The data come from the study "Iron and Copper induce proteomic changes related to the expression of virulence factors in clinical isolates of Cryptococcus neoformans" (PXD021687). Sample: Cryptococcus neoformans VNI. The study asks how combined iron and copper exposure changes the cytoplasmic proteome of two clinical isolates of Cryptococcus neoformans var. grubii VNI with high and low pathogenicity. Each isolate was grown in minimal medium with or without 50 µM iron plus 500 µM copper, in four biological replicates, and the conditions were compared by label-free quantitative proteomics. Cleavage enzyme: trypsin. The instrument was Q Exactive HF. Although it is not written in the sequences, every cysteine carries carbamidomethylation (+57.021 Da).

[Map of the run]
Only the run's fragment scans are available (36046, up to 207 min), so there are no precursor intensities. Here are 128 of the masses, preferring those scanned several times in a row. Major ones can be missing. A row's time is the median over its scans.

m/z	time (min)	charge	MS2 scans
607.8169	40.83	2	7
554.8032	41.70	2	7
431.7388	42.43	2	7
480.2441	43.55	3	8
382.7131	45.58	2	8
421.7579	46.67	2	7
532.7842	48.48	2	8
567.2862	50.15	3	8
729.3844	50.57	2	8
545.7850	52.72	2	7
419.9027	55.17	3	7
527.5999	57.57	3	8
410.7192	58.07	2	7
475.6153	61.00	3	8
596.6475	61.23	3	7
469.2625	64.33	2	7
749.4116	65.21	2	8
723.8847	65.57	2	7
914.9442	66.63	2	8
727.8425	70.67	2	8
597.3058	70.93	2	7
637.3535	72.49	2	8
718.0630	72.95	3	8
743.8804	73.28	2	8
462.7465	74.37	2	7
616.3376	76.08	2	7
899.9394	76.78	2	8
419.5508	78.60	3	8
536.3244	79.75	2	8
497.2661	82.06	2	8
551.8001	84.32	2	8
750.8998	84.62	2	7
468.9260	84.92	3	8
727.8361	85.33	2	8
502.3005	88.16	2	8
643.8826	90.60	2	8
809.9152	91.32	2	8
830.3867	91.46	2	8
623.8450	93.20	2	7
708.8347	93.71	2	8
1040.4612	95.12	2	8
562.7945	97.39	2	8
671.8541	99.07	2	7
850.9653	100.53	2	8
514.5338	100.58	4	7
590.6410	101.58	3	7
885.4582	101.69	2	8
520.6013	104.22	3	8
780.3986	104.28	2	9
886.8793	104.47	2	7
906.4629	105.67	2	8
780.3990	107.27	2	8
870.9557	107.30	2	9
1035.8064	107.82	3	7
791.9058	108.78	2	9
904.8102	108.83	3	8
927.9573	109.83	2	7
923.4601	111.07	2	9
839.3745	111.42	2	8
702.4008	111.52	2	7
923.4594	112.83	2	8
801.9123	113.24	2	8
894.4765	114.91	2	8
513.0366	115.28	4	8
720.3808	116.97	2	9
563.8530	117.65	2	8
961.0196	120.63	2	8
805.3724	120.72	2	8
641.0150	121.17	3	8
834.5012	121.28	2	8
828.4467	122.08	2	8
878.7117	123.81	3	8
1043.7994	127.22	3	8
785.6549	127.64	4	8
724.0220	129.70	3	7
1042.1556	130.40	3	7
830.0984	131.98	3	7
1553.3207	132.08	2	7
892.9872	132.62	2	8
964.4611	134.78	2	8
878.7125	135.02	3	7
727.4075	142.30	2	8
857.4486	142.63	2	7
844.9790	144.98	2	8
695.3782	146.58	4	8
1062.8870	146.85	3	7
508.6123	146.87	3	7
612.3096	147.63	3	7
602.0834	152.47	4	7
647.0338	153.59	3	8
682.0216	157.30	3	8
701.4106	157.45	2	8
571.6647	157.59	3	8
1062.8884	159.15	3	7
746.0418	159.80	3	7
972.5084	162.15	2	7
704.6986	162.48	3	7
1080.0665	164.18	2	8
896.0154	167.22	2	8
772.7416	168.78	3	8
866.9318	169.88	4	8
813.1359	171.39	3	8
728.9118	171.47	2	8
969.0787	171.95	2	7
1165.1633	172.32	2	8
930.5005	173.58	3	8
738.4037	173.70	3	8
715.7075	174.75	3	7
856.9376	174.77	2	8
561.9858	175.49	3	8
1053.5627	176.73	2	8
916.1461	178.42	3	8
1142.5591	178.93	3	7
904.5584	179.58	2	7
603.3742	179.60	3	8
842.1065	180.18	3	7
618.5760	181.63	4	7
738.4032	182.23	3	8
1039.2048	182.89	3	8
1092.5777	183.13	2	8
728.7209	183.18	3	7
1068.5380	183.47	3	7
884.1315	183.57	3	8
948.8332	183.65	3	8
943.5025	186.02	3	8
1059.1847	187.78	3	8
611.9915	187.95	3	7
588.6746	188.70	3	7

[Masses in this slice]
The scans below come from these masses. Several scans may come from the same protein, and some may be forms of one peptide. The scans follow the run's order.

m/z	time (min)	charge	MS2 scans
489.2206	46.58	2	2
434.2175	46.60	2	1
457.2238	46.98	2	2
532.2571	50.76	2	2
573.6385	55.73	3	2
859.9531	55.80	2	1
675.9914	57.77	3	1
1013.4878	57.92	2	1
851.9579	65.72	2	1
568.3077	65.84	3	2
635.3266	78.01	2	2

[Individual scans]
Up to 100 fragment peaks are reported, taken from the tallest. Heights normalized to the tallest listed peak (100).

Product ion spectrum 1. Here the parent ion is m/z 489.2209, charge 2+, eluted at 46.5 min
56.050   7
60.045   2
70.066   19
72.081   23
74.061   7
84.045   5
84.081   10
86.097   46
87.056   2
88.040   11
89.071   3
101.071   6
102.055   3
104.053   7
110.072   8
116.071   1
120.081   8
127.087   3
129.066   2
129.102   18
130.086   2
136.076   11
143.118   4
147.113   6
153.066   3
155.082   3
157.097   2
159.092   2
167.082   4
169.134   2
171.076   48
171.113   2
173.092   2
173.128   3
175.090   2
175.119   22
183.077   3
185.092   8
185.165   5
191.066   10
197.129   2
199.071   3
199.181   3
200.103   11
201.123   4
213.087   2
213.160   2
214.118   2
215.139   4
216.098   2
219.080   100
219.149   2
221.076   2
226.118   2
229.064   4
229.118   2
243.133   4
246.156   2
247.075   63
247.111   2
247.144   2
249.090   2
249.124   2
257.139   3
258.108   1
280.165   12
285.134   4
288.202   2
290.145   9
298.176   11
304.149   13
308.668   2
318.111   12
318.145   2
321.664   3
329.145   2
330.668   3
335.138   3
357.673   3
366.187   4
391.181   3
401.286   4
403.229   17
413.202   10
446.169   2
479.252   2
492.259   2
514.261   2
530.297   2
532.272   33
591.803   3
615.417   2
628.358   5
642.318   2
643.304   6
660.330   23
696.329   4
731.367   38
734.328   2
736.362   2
Assignments: 175.12: y1 +R; 290.15: y2 +D; 403.23: y3 +L; 532.27: y4 +E; 660.33: y5 +Q; 330.67: y5 2+; 731.37: y6 +A; 366.19: y6 2+; 247.08: b2 +DM; 318.11: b3 +A; 446.17: b4 +Q; 514.26: y4-H2O; 642.32: y5-H2O; 643.30: y5-NH3; 321.66: y5-H2O 2+; 357.67: y6-NH3 2+; 229.06: b2-H2O; 88.04: a1; 219.08: a2; 200.10: int. AQ; 201.12: int. LD-CO; 215.14: int. EL-CO; 229.12: int. LD; 243.13: int. EL; 258.11: int. QE; 329.15: int. AQE; 84.05: E-H2O immonium; 86.10: L/I immonium; 101.07: Q immonium; 102.06: E immonium; 104.05: M immonium
Putative peptide: DMAQELDR
Probability correct: 99%
From: Glutamate decarboxylase (CNAG_05260, J9VJW5)

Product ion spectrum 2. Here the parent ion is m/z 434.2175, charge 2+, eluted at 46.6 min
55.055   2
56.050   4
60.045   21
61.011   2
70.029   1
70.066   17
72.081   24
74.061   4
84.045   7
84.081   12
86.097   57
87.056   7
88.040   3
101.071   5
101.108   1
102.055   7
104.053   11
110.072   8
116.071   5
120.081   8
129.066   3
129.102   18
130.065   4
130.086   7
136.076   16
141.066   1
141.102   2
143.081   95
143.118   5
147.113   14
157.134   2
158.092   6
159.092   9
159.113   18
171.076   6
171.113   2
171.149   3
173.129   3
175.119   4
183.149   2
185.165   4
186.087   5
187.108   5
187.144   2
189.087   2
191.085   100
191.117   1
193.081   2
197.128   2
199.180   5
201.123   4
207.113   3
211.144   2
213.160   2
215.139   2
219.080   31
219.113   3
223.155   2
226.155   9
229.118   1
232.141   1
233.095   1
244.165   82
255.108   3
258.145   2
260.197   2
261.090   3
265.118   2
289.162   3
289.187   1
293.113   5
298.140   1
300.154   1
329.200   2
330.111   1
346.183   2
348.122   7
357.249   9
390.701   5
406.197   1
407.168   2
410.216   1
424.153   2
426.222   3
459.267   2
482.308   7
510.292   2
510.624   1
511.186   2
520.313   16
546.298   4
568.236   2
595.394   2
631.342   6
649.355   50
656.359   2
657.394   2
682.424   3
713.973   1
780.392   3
Assignments: 147.11: y1 +K; 244.17: y2 +P; 357.25: y3 +L; 520.31: y4 +Y; 649.36: y5 +E; 780.39: y6 +M; 390.70: y6 2+; 219.08: b2 +SM; 348.12: b3 +E; 511.19: b4 +Y; 129.10: y1-H2O; 130.09: y1-NH3; 226.16: y2-H2O; 631.34: y5-H2O; 330.11: b3-H2O; 60.05: a1; 191.09: a2; 183.15: int. LP-CO; 211.14: int. LP; 233.10: int. ME-CO; 261.09: int. ME; 265.12: int. EY-CO; 293.11: int. EY; 406.20: int. EYL; 424.15: int. MEY; 70.07: P immonium; 84.05: E-H2O immonium; 84.08: K-NH3 immonium; 86.10: L/I immonium; 101.11: K immonium; 102.06: E immonium; 104.05: M immonium; 136.08: Y immonium
Putative peptide: SMEYLPK
Probability correct: 99%
From: Glutamate decarboxylase (CNAG_05260, J9VJW5)

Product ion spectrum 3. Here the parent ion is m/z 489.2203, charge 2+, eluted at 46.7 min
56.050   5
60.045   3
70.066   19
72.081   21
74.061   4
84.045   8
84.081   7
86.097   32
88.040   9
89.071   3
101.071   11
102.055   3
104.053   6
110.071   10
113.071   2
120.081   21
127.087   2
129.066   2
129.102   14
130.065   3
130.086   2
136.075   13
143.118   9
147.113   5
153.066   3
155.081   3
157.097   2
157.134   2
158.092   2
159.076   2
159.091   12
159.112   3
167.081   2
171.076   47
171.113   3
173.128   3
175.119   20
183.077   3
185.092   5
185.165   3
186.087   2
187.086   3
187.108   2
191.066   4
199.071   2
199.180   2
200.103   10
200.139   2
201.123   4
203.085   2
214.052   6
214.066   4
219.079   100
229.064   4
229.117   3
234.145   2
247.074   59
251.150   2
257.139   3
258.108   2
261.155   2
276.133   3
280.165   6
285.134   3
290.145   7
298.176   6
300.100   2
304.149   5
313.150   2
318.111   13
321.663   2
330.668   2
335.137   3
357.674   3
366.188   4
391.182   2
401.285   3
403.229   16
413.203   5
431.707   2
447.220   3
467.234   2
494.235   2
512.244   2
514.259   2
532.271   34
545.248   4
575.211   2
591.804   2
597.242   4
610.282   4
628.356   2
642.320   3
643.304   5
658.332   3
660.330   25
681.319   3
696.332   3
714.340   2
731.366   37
Same precursor as scan 1 and at about the same time. The peaks in common include scan 1's y1, y2, y3, y4, y5, y5 2+, y6 and y6 2+.
Assignments: 175.12: y1 +R; 290.15: y2 +D; 403.23: y3 +L; 532.27: y4 +E; 660.33: y5 +Q; 330.67: y5 2+; 731.37: y6 +A; 366.19: y6 2+; 431.71: y7 2+ +M; 247.07: b2 +DM; 318.11: b3 +A; 575.21: b5 +QE; 158.09: y1-NH3; 514.26: y4-H2O; 642.32: y5-H2O; 643.30: y5-NH3; 321.66: y5-H2O 2+; 714.34: y6-NH3; 357.67: y6-NH3 2+; 229.06: b2-H2O; 300.10: b3-H2O; 88.04: a1; 219.08: a2; 200.10: int. AQ; 201.12: int. LD-CO; 203.09: int. MA; 229.12: int. LD; 258.11: int. QE; 84.05: E-H2O immonium; 86.10: L/I immonium; 101.07: Q immonium; 102.06: E immonium; 104.05: M immonium
Putative peptide: DMAQELDR
Probability correct: 99%
From: Glutamate decarboxylase (CNAG_05260, J9VJW5)
Looks chimeric with: HIDCAWAYGNEK, 3+, precursor 488.55. Ions: 147.11: y1; 251.15: b2; 447.22: y4; 597.24: b5; 610.28: y5; 681.32: y6

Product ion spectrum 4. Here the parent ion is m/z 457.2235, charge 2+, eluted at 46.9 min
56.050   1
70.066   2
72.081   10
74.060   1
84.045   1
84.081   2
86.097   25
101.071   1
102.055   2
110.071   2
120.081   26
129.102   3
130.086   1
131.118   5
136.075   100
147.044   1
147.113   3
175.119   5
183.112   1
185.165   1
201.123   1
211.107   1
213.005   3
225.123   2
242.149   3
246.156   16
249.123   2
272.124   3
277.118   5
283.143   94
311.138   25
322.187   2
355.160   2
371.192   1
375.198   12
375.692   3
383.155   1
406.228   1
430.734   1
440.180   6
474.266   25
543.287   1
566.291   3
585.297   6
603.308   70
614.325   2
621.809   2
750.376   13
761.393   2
Assignments: 175.12: y1 +R; 246.16: y2 +A; 375.20: y3 +E; 474.27: y4 +V; 603.31: y5 +E; 750.38: y6 +F; 375.69: y6 2+; 311.14: b2 +YF; 440.18: b3 +E; 585.30: y5-H2O; 283.14: a2; 249.12: int. FE-CO; 277.12: int. FE; 72.08: V immonium; 84.05: E-H2O immonium; 102.06: E immonium; 120.08: F immonium; 136.08: Y immonium
Putative peptide: YFEVEAR
Probability correct: 99%
From: Glutamate decarboxylase (CNAG_05260, J9VJW5)

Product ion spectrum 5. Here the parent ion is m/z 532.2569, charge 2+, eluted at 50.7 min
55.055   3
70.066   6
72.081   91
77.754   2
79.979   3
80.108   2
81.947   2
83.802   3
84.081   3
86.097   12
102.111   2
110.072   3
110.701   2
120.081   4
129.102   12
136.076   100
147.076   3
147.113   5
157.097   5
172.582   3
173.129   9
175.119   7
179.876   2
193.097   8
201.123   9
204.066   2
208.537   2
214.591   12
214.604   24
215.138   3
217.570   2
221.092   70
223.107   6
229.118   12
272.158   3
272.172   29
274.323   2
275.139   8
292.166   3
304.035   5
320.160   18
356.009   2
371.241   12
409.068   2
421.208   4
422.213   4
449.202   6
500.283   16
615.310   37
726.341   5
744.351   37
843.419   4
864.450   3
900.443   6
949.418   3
Assignments: 175.12: y1 +R; 272.17: y2 +P; 371.24: y3 +V; 500.28: y4 +E; 615.31: y5 +D; 744.35: y6 +E; 843.42: y7 +V; 422.21: y7 2+; 900.44: y8 +G; 221.09: b2 +YG; 320.16: b3 +V; 449.20: b4 +E; 726.34: y6-H2O; 193.10: a2; 292.17: a3; 421.21: a4; 129.10: int. GV-CO; 157.10: int. GV; 201.12: int. VE-CO; 229.12: int. VE; 70.07: P immonium; 72.08: V immonium; 136.08: Y immonium
Putative peptide: YGVEDEVPR
Probability correct: 99%
From: Glutamate decarboxylase (CNAG_05260, J9VJW5)

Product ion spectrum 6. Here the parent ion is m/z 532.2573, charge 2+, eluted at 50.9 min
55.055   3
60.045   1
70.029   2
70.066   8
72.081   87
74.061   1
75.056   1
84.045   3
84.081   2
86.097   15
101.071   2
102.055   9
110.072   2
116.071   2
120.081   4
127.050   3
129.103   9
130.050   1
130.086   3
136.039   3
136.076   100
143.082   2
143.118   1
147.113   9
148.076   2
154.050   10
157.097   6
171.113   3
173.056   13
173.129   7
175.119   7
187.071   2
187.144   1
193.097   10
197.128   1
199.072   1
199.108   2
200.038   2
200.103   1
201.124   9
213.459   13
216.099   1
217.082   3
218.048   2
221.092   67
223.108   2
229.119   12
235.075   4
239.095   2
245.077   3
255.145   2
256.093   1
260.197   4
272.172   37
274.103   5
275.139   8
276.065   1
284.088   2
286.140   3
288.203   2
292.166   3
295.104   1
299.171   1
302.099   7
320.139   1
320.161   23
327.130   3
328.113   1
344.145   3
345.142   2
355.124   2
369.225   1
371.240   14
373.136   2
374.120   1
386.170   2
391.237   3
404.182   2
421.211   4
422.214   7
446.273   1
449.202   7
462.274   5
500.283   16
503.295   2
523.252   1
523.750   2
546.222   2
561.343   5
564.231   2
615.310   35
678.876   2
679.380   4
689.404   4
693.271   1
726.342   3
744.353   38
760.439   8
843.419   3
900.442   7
Same precursor as scan 5 and at about the same time. The peaks in common include that scan's y2, y3, y4, y5, y6, y7, y7 2+ and y8.
Assignments: 175.12: y1 +R; 272.17: y2 +P; 371.24: y3 +V; 500.28: y4 +E; 615.31: y5 +D; 744.35: y6 +E; 843.42: y7 +V; 422.21: y7 2+; 900.44: y8 +G; 221.09: b2 +YG; 320.16: b3 +V; 449.20: b4 +E; 564.23: b5 +D; 693.27: b6 +E; 255.15: y2-NH3; 726.34: y6-H2O; 546.22: b5-H2O; 193.10: a2; 292.17: a3; 421.21: a4; 523.25: parent-H2O 2+; 129.10: int. GV-CO; 157.10: int. GV; 197.13: int. VP; 201.12: int. VE-CO; 217.08: int. ED-CO; 229.12: int. VE; 245.08: int. ED; 286.14: int. GVE; 344.15: int. VED; 374.12: int. EDE; 70.07: P immonium; 72.08: V immonium; 84.05: E-H2O immonium; 102.06: E immonium; 136.08: Y immonium; 523.75: parent-H2O 2+ isotope
Putative peptide: YGVEDEVPR
Probability correct: 99%
From: Glutamate decarboxylase (CNAG_05260, J9VJW5)

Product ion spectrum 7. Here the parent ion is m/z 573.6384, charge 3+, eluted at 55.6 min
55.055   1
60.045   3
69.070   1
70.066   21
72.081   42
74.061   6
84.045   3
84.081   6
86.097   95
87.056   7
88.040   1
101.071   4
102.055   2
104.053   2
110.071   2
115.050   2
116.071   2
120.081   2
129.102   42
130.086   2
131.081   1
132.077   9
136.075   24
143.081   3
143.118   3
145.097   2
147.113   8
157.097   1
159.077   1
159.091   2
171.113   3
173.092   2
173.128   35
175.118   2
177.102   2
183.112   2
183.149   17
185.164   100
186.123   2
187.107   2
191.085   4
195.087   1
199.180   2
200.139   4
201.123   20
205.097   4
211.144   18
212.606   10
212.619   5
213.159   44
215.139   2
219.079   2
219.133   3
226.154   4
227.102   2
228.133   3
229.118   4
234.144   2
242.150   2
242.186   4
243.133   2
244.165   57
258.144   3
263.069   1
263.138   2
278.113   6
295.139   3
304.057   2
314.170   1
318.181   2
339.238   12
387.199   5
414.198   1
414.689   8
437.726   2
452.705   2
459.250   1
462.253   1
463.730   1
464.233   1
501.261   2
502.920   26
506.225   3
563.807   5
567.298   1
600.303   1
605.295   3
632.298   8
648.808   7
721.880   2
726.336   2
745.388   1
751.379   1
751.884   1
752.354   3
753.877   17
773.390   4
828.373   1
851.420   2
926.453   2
Assignments: 147.11: y1 +K; 74.06: y1 2+; 244.17: y2 +P; 506.23: y4 +M[Oxidation]D; 605.30: y5 +V; 648.81: y11 2+; 753.88: y13 2+ +PI; 502.92: y13 3+; 213.16: b2 +LV; 129.10: y1-H2O; 130.09: y1-NH3; 226.15: y2-H2O; 721.88: y13-CH4SO 2+; 185.16: a2; 183.15: int. PI-CO; 211.14: int. PI; 227.10: int. PE; 242.19: int. IK; 263.07: int. M[Oxidation]D; 263.14: int. YV; 339.24: int. PIK; 60.05: S immonium; 70.07: P immonium; 72.08: V immonium; 84.05: E-H2O immonium; 84.08: K-NH3 immonium; 86.10: L/I immonium; 88.04: D immonium; 102.06: E immonium; 104.05: M immonium; 136.08: Y immonium
Putative peptide: LVPIKPESSYVM[Oxidation]DPK
Probability correct: 90%
From: Glutamate decarboxylase (CNAG_05260, J9VJW5)

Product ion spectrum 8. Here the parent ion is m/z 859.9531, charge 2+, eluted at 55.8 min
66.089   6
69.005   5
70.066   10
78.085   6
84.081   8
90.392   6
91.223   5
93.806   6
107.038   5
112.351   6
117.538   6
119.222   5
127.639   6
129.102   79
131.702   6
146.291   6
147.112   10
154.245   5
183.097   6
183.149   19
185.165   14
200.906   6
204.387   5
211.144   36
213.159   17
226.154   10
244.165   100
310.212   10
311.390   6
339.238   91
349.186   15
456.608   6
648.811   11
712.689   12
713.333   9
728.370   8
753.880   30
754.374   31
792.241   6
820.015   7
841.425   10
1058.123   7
Same neutral mass as scan 7, in a different charge state and at about the same time. The peaks in common include that scan's b2, y1, y2, y11 2+ and y13 2+.
Assignments: 147.11: y1 +K; 244.17: y2 +P; 648.81: y11 2+; 753.88: y13 2+ +PI; 213.16: b2 +LV; 310.21: b3 +P; 129.10: y1-H2O; 226.15: y2-H2O; 185.17: a2; 339.24: int. PIK; 70.07: P immonium; 84.08: K-NH3 immonium
Putative peptide: LVPIKPESSYVM[Oxidation]DPK
Probability correct: 90%
From: Glutamate decarboxylase (CNAG_05260, J9VJW5)

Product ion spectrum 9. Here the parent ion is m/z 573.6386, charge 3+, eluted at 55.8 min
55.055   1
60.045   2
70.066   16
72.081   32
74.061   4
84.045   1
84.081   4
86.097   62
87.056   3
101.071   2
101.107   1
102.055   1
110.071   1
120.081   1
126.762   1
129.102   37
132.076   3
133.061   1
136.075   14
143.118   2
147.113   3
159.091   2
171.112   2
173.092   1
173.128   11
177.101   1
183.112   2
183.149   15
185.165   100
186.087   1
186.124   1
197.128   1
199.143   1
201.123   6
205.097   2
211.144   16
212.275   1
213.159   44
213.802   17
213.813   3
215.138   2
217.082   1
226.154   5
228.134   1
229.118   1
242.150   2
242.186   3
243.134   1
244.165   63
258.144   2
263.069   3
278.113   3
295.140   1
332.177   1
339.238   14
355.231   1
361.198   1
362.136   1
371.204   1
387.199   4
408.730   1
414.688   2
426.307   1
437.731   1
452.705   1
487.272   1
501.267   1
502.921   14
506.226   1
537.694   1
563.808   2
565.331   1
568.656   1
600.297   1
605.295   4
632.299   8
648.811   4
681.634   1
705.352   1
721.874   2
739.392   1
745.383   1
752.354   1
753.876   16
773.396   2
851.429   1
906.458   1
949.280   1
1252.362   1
The same precursor as scan 7 and at about the same time. Recurring here: scan 7's y1, y1 2+, y2, y4, y5, y11 2+, y13 2+ and y13 3+.
Assignments: 147.11: y1 +K; 74.06: y1 2+; 244.17: y2 +P; 506.23: y4 +M[Oxidation]D; 605.30: y5 +V; 648.81: y11 2+; 705.35: y12 2+ +I; 753.88: y13 2+ +P; 502.92: y13 3+; 213.16: b2 +LV; 129.10: y1-H2O; 226.15: y2-H2O; 721.87: y13-CH4SO 2+; 185.17: a2; 183.15: int. PI-CO; 197.13: int. VP; 211.14: int. PI; 217.08: int. ES; 242.19: int. IK; 263.07: int. M[Oxidation]D; 339.24: int. PIK; 362.14: int. VM[Oxidation]D; 565.33: int. PIKPE; 60.05: S immonium; 70.07: P immonium; 72.08: V immonium; 84.05: E-H2O immonium; 84.08: K-NH3 immonium; 86.10: L/I immonium; 101.11: K immonium; 102.06: E immonium; 136.08: Y immonium
Putative peptide: LVPIKPESSYVM[Oxidation]DPK
Probability correct: 99%
From: Glutamate decarboxylase (CNAG_05260, J9VJW5)

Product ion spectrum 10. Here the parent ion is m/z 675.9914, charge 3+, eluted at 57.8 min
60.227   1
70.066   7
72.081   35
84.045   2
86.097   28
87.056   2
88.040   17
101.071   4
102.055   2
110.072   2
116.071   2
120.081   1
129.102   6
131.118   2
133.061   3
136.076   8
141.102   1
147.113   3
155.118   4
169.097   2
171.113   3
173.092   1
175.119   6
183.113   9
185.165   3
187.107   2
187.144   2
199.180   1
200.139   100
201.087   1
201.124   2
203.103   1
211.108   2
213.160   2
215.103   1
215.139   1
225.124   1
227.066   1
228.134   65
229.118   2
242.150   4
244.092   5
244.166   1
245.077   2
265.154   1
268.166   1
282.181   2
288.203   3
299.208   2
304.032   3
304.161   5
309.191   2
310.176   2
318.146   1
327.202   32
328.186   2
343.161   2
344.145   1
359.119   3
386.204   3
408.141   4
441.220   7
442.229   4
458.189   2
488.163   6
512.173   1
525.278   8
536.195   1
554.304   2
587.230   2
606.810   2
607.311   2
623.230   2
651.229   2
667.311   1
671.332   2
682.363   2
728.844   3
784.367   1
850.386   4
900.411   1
Assignments: 175.12: y1 +R; 304.16: y2 +E; 441.22: y3 +H; 554.30: y4 +I; 682.36: y5 +Q; 525.28: y9 2+; 606.81: y10 2+ +Y; 671.33: y11 2+ +E; 728.84: y12 2+ +D; 850.39: y14 2+ +DQ; 228.13: b2 +NL; 327.20: b3 +V; 442.23: b4 +D; 784.37: y13-NH3 2+; 211.11: b2-NH3; 309.19: b3-H2O; 310.18: b3-NH3; 87.06: a1; 200.14: a2; 299.21: a3; 141.10: int. PA-CO; 169.10: int. PA; 185.17: int. LV-CO; 187.11: int. VD-CO; 213.16: int. LV; 215.10: int. VD; 227.07: int. DE-H2O; 242.15: int. QI; 244.09: int. DQ; 245.08: int. DE; 328.19: int. LVD; 343.16: int. VDQ; 359.12: int. DQD; 408.14: int. DEY; 458.19: int. VDQD; 488.16: int. DQDE; 536.20: int. QDEY; 70.07: P immonium; 72.08: V immonium; 84.05: E-H2O immonium; 86.10: L/I immonium; 88.04: D immonium; 101.07: Q immonium; 102.06: E immonium; 110.07: H immonium; 136.08: Y immonium; 607.31: y10 2+ isotope
Putative peptide: NLVDQDEYPAAQQIHER
Probability correct: 99%
From: Glutamate decarboxylase (CNAG_05260, J9VJW5)

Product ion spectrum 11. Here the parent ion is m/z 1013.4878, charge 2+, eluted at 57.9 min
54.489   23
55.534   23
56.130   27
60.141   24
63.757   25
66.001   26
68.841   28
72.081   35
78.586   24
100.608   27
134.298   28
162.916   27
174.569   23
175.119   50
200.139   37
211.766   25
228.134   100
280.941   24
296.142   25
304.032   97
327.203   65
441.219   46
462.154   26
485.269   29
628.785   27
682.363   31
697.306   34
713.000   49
The same neutral mass as scan 10, in a different charge state and at about the same time. Shared peaks include that scan's b2, b3, y1, y3 and y5.
Assignments: 175.12: y1 +R; 441.22: y3 +HE; 682.36: y5 +QI; 228.13: b2 +NL; 327.20: b3 +V; 200.14: a2; 72.08: V immonium
Putative peptide: NLVDQDEYPAAQQIHER
Probability correct: 90%
From: Glutamate decarboxylase (CNAG_05260, J9VJW5)

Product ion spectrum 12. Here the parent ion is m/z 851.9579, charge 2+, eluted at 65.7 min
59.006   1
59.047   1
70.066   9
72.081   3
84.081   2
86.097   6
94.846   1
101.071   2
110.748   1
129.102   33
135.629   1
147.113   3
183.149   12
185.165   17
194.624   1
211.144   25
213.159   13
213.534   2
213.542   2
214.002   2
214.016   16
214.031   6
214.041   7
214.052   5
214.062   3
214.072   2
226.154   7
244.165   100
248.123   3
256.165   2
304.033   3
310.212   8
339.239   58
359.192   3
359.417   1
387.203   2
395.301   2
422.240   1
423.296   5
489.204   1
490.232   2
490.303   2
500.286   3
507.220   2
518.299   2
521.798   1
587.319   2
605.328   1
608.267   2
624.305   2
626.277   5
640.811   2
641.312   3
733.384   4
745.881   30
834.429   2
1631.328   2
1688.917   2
Relative to scan 8, this peptide measures about 15.99 Da lighter. Shared peaks include scan 8's b2, b3, y1 and y2. Moved by the same mass, divided by the ion's charge: that scan's y11 2+ to 640.81, y13 2+ to 745.88.
Assignments: 147.11: y1 +K; 244.17: y2 +P; 359.19: y3 +D; 490.23: y4 +M; 640.81: y11 2+; 745.88: y13 2+ +PI; 213.16: b2 +LV; 310.21: b3 +P; 423.30: b4 +I; 129.10: y1-H2O; 226.15: y2-H2O; 185.17: a2; 395.30: a4; 183.15: int. PI-CO; 211.14: int. PI; 339.24: int. PIK; 70.07: P immonium; 72.08: V immonium; 84.08: K-NH3 immonium; 86.10: L/I immonium; 641.31: y11 2+ isotope
Putative peptide: LVPIKPESSYVMDPK
Probability correct: 99%
From: Glutamate decarboxylase (CNAG_05260, J9VJW5)

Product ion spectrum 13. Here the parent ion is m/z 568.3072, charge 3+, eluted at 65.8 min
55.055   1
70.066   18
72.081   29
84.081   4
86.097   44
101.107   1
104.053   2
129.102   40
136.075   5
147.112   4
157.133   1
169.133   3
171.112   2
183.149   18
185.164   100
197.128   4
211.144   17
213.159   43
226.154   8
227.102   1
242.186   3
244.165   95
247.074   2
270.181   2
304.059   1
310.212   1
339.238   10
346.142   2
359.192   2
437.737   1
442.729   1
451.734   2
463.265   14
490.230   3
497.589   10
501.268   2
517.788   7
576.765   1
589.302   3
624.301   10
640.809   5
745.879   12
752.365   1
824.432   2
Same neutral mass as scan 12, at another charge and at about the same time. The peaks in common include that scan's b2, b3, y1, y2, y3, y4, y11 2+ and y13 2+.
Assignments: 147.11: y1 +K; 244.17: y2 +P; 359.19: y3 +D; 490.23: y4 +M; 589.30: y5 +V; 752.37: y6 +Y; 576.77: y10 2+; 640.81: y11 2+ +K; 745.88: y13 2+ +PI; 497.59: y13 3+; 213.16: b2 +LV; 310.21: b3 +P; 129.10: y1-H2O; 226.15: y2-H2O; 185.16: a2; 169.13: int. VP-CO; 183.15: int. PI-CO; 197.13: int. VP; 211.14: int. PI; 227.10: int. PE; 242.19: int. IK; 247.07: int. MD; 339.24: int. PIK; 346.14: int. VMD; 70.07: P immonium; 72.08: V immonium; 84.08: K-NH3 immonium; 86.10: L/I immonium; 101.11: K immonium; 104.05: M immonium; 136.08: Y immonium
Putative peptide: LVPIKPESSYVMDPK
Probability correct: 99%
From: Glutamate decarboxylase (CNAG_05260, J9VJW5)

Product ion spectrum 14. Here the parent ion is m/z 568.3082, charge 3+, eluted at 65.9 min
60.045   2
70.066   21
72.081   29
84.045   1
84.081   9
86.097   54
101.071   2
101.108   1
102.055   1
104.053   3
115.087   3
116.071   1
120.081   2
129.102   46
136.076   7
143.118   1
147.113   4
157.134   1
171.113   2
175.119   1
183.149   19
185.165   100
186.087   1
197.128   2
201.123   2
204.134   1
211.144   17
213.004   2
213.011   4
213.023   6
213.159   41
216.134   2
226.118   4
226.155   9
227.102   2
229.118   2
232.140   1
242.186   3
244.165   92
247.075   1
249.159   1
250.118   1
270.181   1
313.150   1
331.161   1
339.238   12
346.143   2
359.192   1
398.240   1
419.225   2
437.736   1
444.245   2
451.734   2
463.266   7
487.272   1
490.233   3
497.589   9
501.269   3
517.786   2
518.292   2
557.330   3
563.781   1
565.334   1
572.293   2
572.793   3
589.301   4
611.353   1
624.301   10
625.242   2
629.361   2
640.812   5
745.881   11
The same neutral mass as scan 12, at another charge and at about the same time. The peaks in common include that scan's b2, y1, y2, y3, y4, y11 2+ and y13 2+.
Assignments: 147.11: y1 +K; 244.17: y2 +P; 359.19: y3 +D; 490.23: y4 +M; 589.30: y5 +V; 640.81: y11 2+; 745.88: y13 2+ +PI; 497.59: y13 3+; 213.16: b2 +LV; 129.10: y1-H2O; 226.16: y2-H2O; 185.17: a2; 183.15: int. PI-CO; 197.13: int. VP; 211.14: int. PI; 227.10: int. PE; 242.19: int. IK; 247.08: int. MD; 339.24: int. PIK; 346.14: int. VMD; 565.33: int. PIKPE; 60.05: S immonium; 70.07: P immonium; 72.08: V immonium; 84.05: E-H2O immonium; 84.08: K-NH3 immonium; 86.10: L/I immonium; 101.11: K immonium; 102.06: E immonium; 104.05: M immonium; 136.08: Y immonium
Putative peptide: LVPIKPESSYVMDPK
Probability correct: 99%
From: Glutamate decarboxylase (CNAG_05260, J9VJW5)

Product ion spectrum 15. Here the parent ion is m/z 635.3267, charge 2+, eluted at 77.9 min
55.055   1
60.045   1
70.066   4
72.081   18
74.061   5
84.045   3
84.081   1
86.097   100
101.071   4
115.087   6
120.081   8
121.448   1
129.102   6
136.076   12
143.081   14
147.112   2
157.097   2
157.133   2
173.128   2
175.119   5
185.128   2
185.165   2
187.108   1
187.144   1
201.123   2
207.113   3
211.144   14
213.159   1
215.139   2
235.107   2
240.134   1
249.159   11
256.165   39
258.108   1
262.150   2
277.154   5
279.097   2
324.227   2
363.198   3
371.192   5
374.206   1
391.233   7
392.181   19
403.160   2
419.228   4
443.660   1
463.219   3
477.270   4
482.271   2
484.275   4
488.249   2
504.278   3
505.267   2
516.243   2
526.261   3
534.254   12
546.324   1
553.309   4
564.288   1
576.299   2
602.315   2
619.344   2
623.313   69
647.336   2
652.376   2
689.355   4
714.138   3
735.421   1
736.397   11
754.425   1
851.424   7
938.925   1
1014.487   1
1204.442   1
Assignments: 175.12: y1 +R; 262.15: y2 +S; 363.20: y3 +T; 526.26: y4 +Y; 623.31: y5 +P; 736.40: y6 +I; 851.42: y7 +D; 1014.49: y8 +Y; 564.29: y9 2+ +L; 143.08: b2 +AA; 256.17: b3 +L; 419.23: b4 +Y; 534.25: b5 +D; 647.34: b6 +I; 516.24: b5-H2O; 115.09: a2; 391.23: a4; 619.34: a6; 157.13: int. AL-CO; 185.13: int. AL; 211.14: int. IP; 249.16: int. LY-CO; 277.15: int. LY; 279.10: int. YD; 374.21: int. IPY; 392.18: int. LYD; 463.22: int. ALYD; 505.27: int. LYDI; 60.05: S immonium; 70.07: P immonium; 74.06: T immonium; 86.10: L/I immonium; 136.08: Y immonium
Putative peptide: AALYDIPYTSR
Probability correct: 99%
From: Glutamate decarboxylase (CNAG_05260, J9VJW5)

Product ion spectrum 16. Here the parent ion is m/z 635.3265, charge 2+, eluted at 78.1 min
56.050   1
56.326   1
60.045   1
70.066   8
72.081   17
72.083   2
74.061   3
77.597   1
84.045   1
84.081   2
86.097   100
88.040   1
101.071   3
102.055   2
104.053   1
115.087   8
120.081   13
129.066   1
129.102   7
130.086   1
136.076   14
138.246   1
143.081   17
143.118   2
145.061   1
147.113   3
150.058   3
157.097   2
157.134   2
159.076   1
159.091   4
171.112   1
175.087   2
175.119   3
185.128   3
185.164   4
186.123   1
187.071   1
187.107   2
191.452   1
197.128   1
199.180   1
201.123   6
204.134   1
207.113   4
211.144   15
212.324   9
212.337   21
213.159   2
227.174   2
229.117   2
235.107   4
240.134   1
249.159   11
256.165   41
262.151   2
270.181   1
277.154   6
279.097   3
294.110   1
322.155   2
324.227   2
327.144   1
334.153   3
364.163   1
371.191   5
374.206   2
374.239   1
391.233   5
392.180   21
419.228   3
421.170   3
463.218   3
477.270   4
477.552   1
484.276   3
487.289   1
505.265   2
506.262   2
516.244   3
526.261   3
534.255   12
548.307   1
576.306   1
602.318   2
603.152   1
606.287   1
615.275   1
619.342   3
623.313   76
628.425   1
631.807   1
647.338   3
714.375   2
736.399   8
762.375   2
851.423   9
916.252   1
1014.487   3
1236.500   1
Same precursor as scan 15 and at about the same time. Recurring here: that scan's b6, y1, y2, y4, y5, y6, y7 and y8.
Assignments: 175.12: y1 +R; 262.15: y2 +S; 526.26: y4 +YT; 623.31: y5 +P; 736.40: y6 +I; 851.42: y7 +D; 1014.49: y8 +Y; 143.08: b2 +AA; 256.17: b3 +L; 419.23: b4 +Y; 534.26: b5 +D; 647.34: b6 +I; 606.29: y5-NH3; 516.24: b5-H2O; 115.09: a2; 391.23: a4; 506.26: a5; 619.34: a6; 157.13: int. AL-CO; 185.13: int. AL; 201.12: int. DI-CO; 211.14: int. IP; 229.12: int. DI; 249.16: int. LY-CO; 277.15: int. LY; 279.10: int. YD; 374.21: int. IPY; 392.18: int. LYD; 463.22: int. ALYD; 505.27: int. LYDI; 60.05: S immonium; 70.07: P immonium; 74.06: T immonium; 86.10: L/I immonium; 88.04: D immonium; 136.08: Y immonium
Putative peptide: AALYDIPYTSR
Probability correct: 99%
From: Glutamate decarboxylase (CNAG_05260, J9VJW5)

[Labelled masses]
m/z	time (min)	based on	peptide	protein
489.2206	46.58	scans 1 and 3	DMAQELDR	Glutamate decarboxylase (J9VJW5)
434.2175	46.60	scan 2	SMEYLPK	Glutamate decarboxylase (J9VJW5)
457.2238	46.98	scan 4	YFEVEAR	Glutamate decarboxylase (J9VJW5)
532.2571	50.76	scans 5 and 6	YGVEDEVPR	Glutamate decarboxylase (J9VJW5)
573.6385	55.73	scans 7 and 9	LVPIKPESSYVM[Oxidation]DPK	Glutamate decarboxylase (J9VJW5)
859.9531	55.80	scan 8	LVPIKPESSYVM[Oxidation]DPK	Glutamate decarboxylase (J9VJW5)
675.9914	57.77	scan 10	NLVDQDEYPAAQQIHER	Glutamate decarboxylase (J9VJW5)
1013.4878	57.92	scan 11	NLVDQDEYPAAQQIHER	Glutamate decarboxylase (J9VJW5)
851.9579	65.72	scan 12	LVPIKPESSYVMDPK	Glutamate decarboxylase (J9VJW5)
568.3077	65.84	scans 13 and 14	LVPIKPESSYVMDPK	Glutamate decarboxylase (J9VJW5)
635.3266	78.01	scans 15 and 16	AALYDIPYTSR	Glutamate decarboxylase (J9VJW5)

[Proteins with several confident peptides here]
- Scans 1, 2, 3, 4, 5, 6, 7, 8, 9, 10, 11, 12, 13, 14, 15 and 16: 7 peptides of Glutamate decarboxylase (CNAG_05260, J9VJW5). These scans cover residues 29-48, 102-118, 192-213, 243-250 and 312-318 of its 557 residues.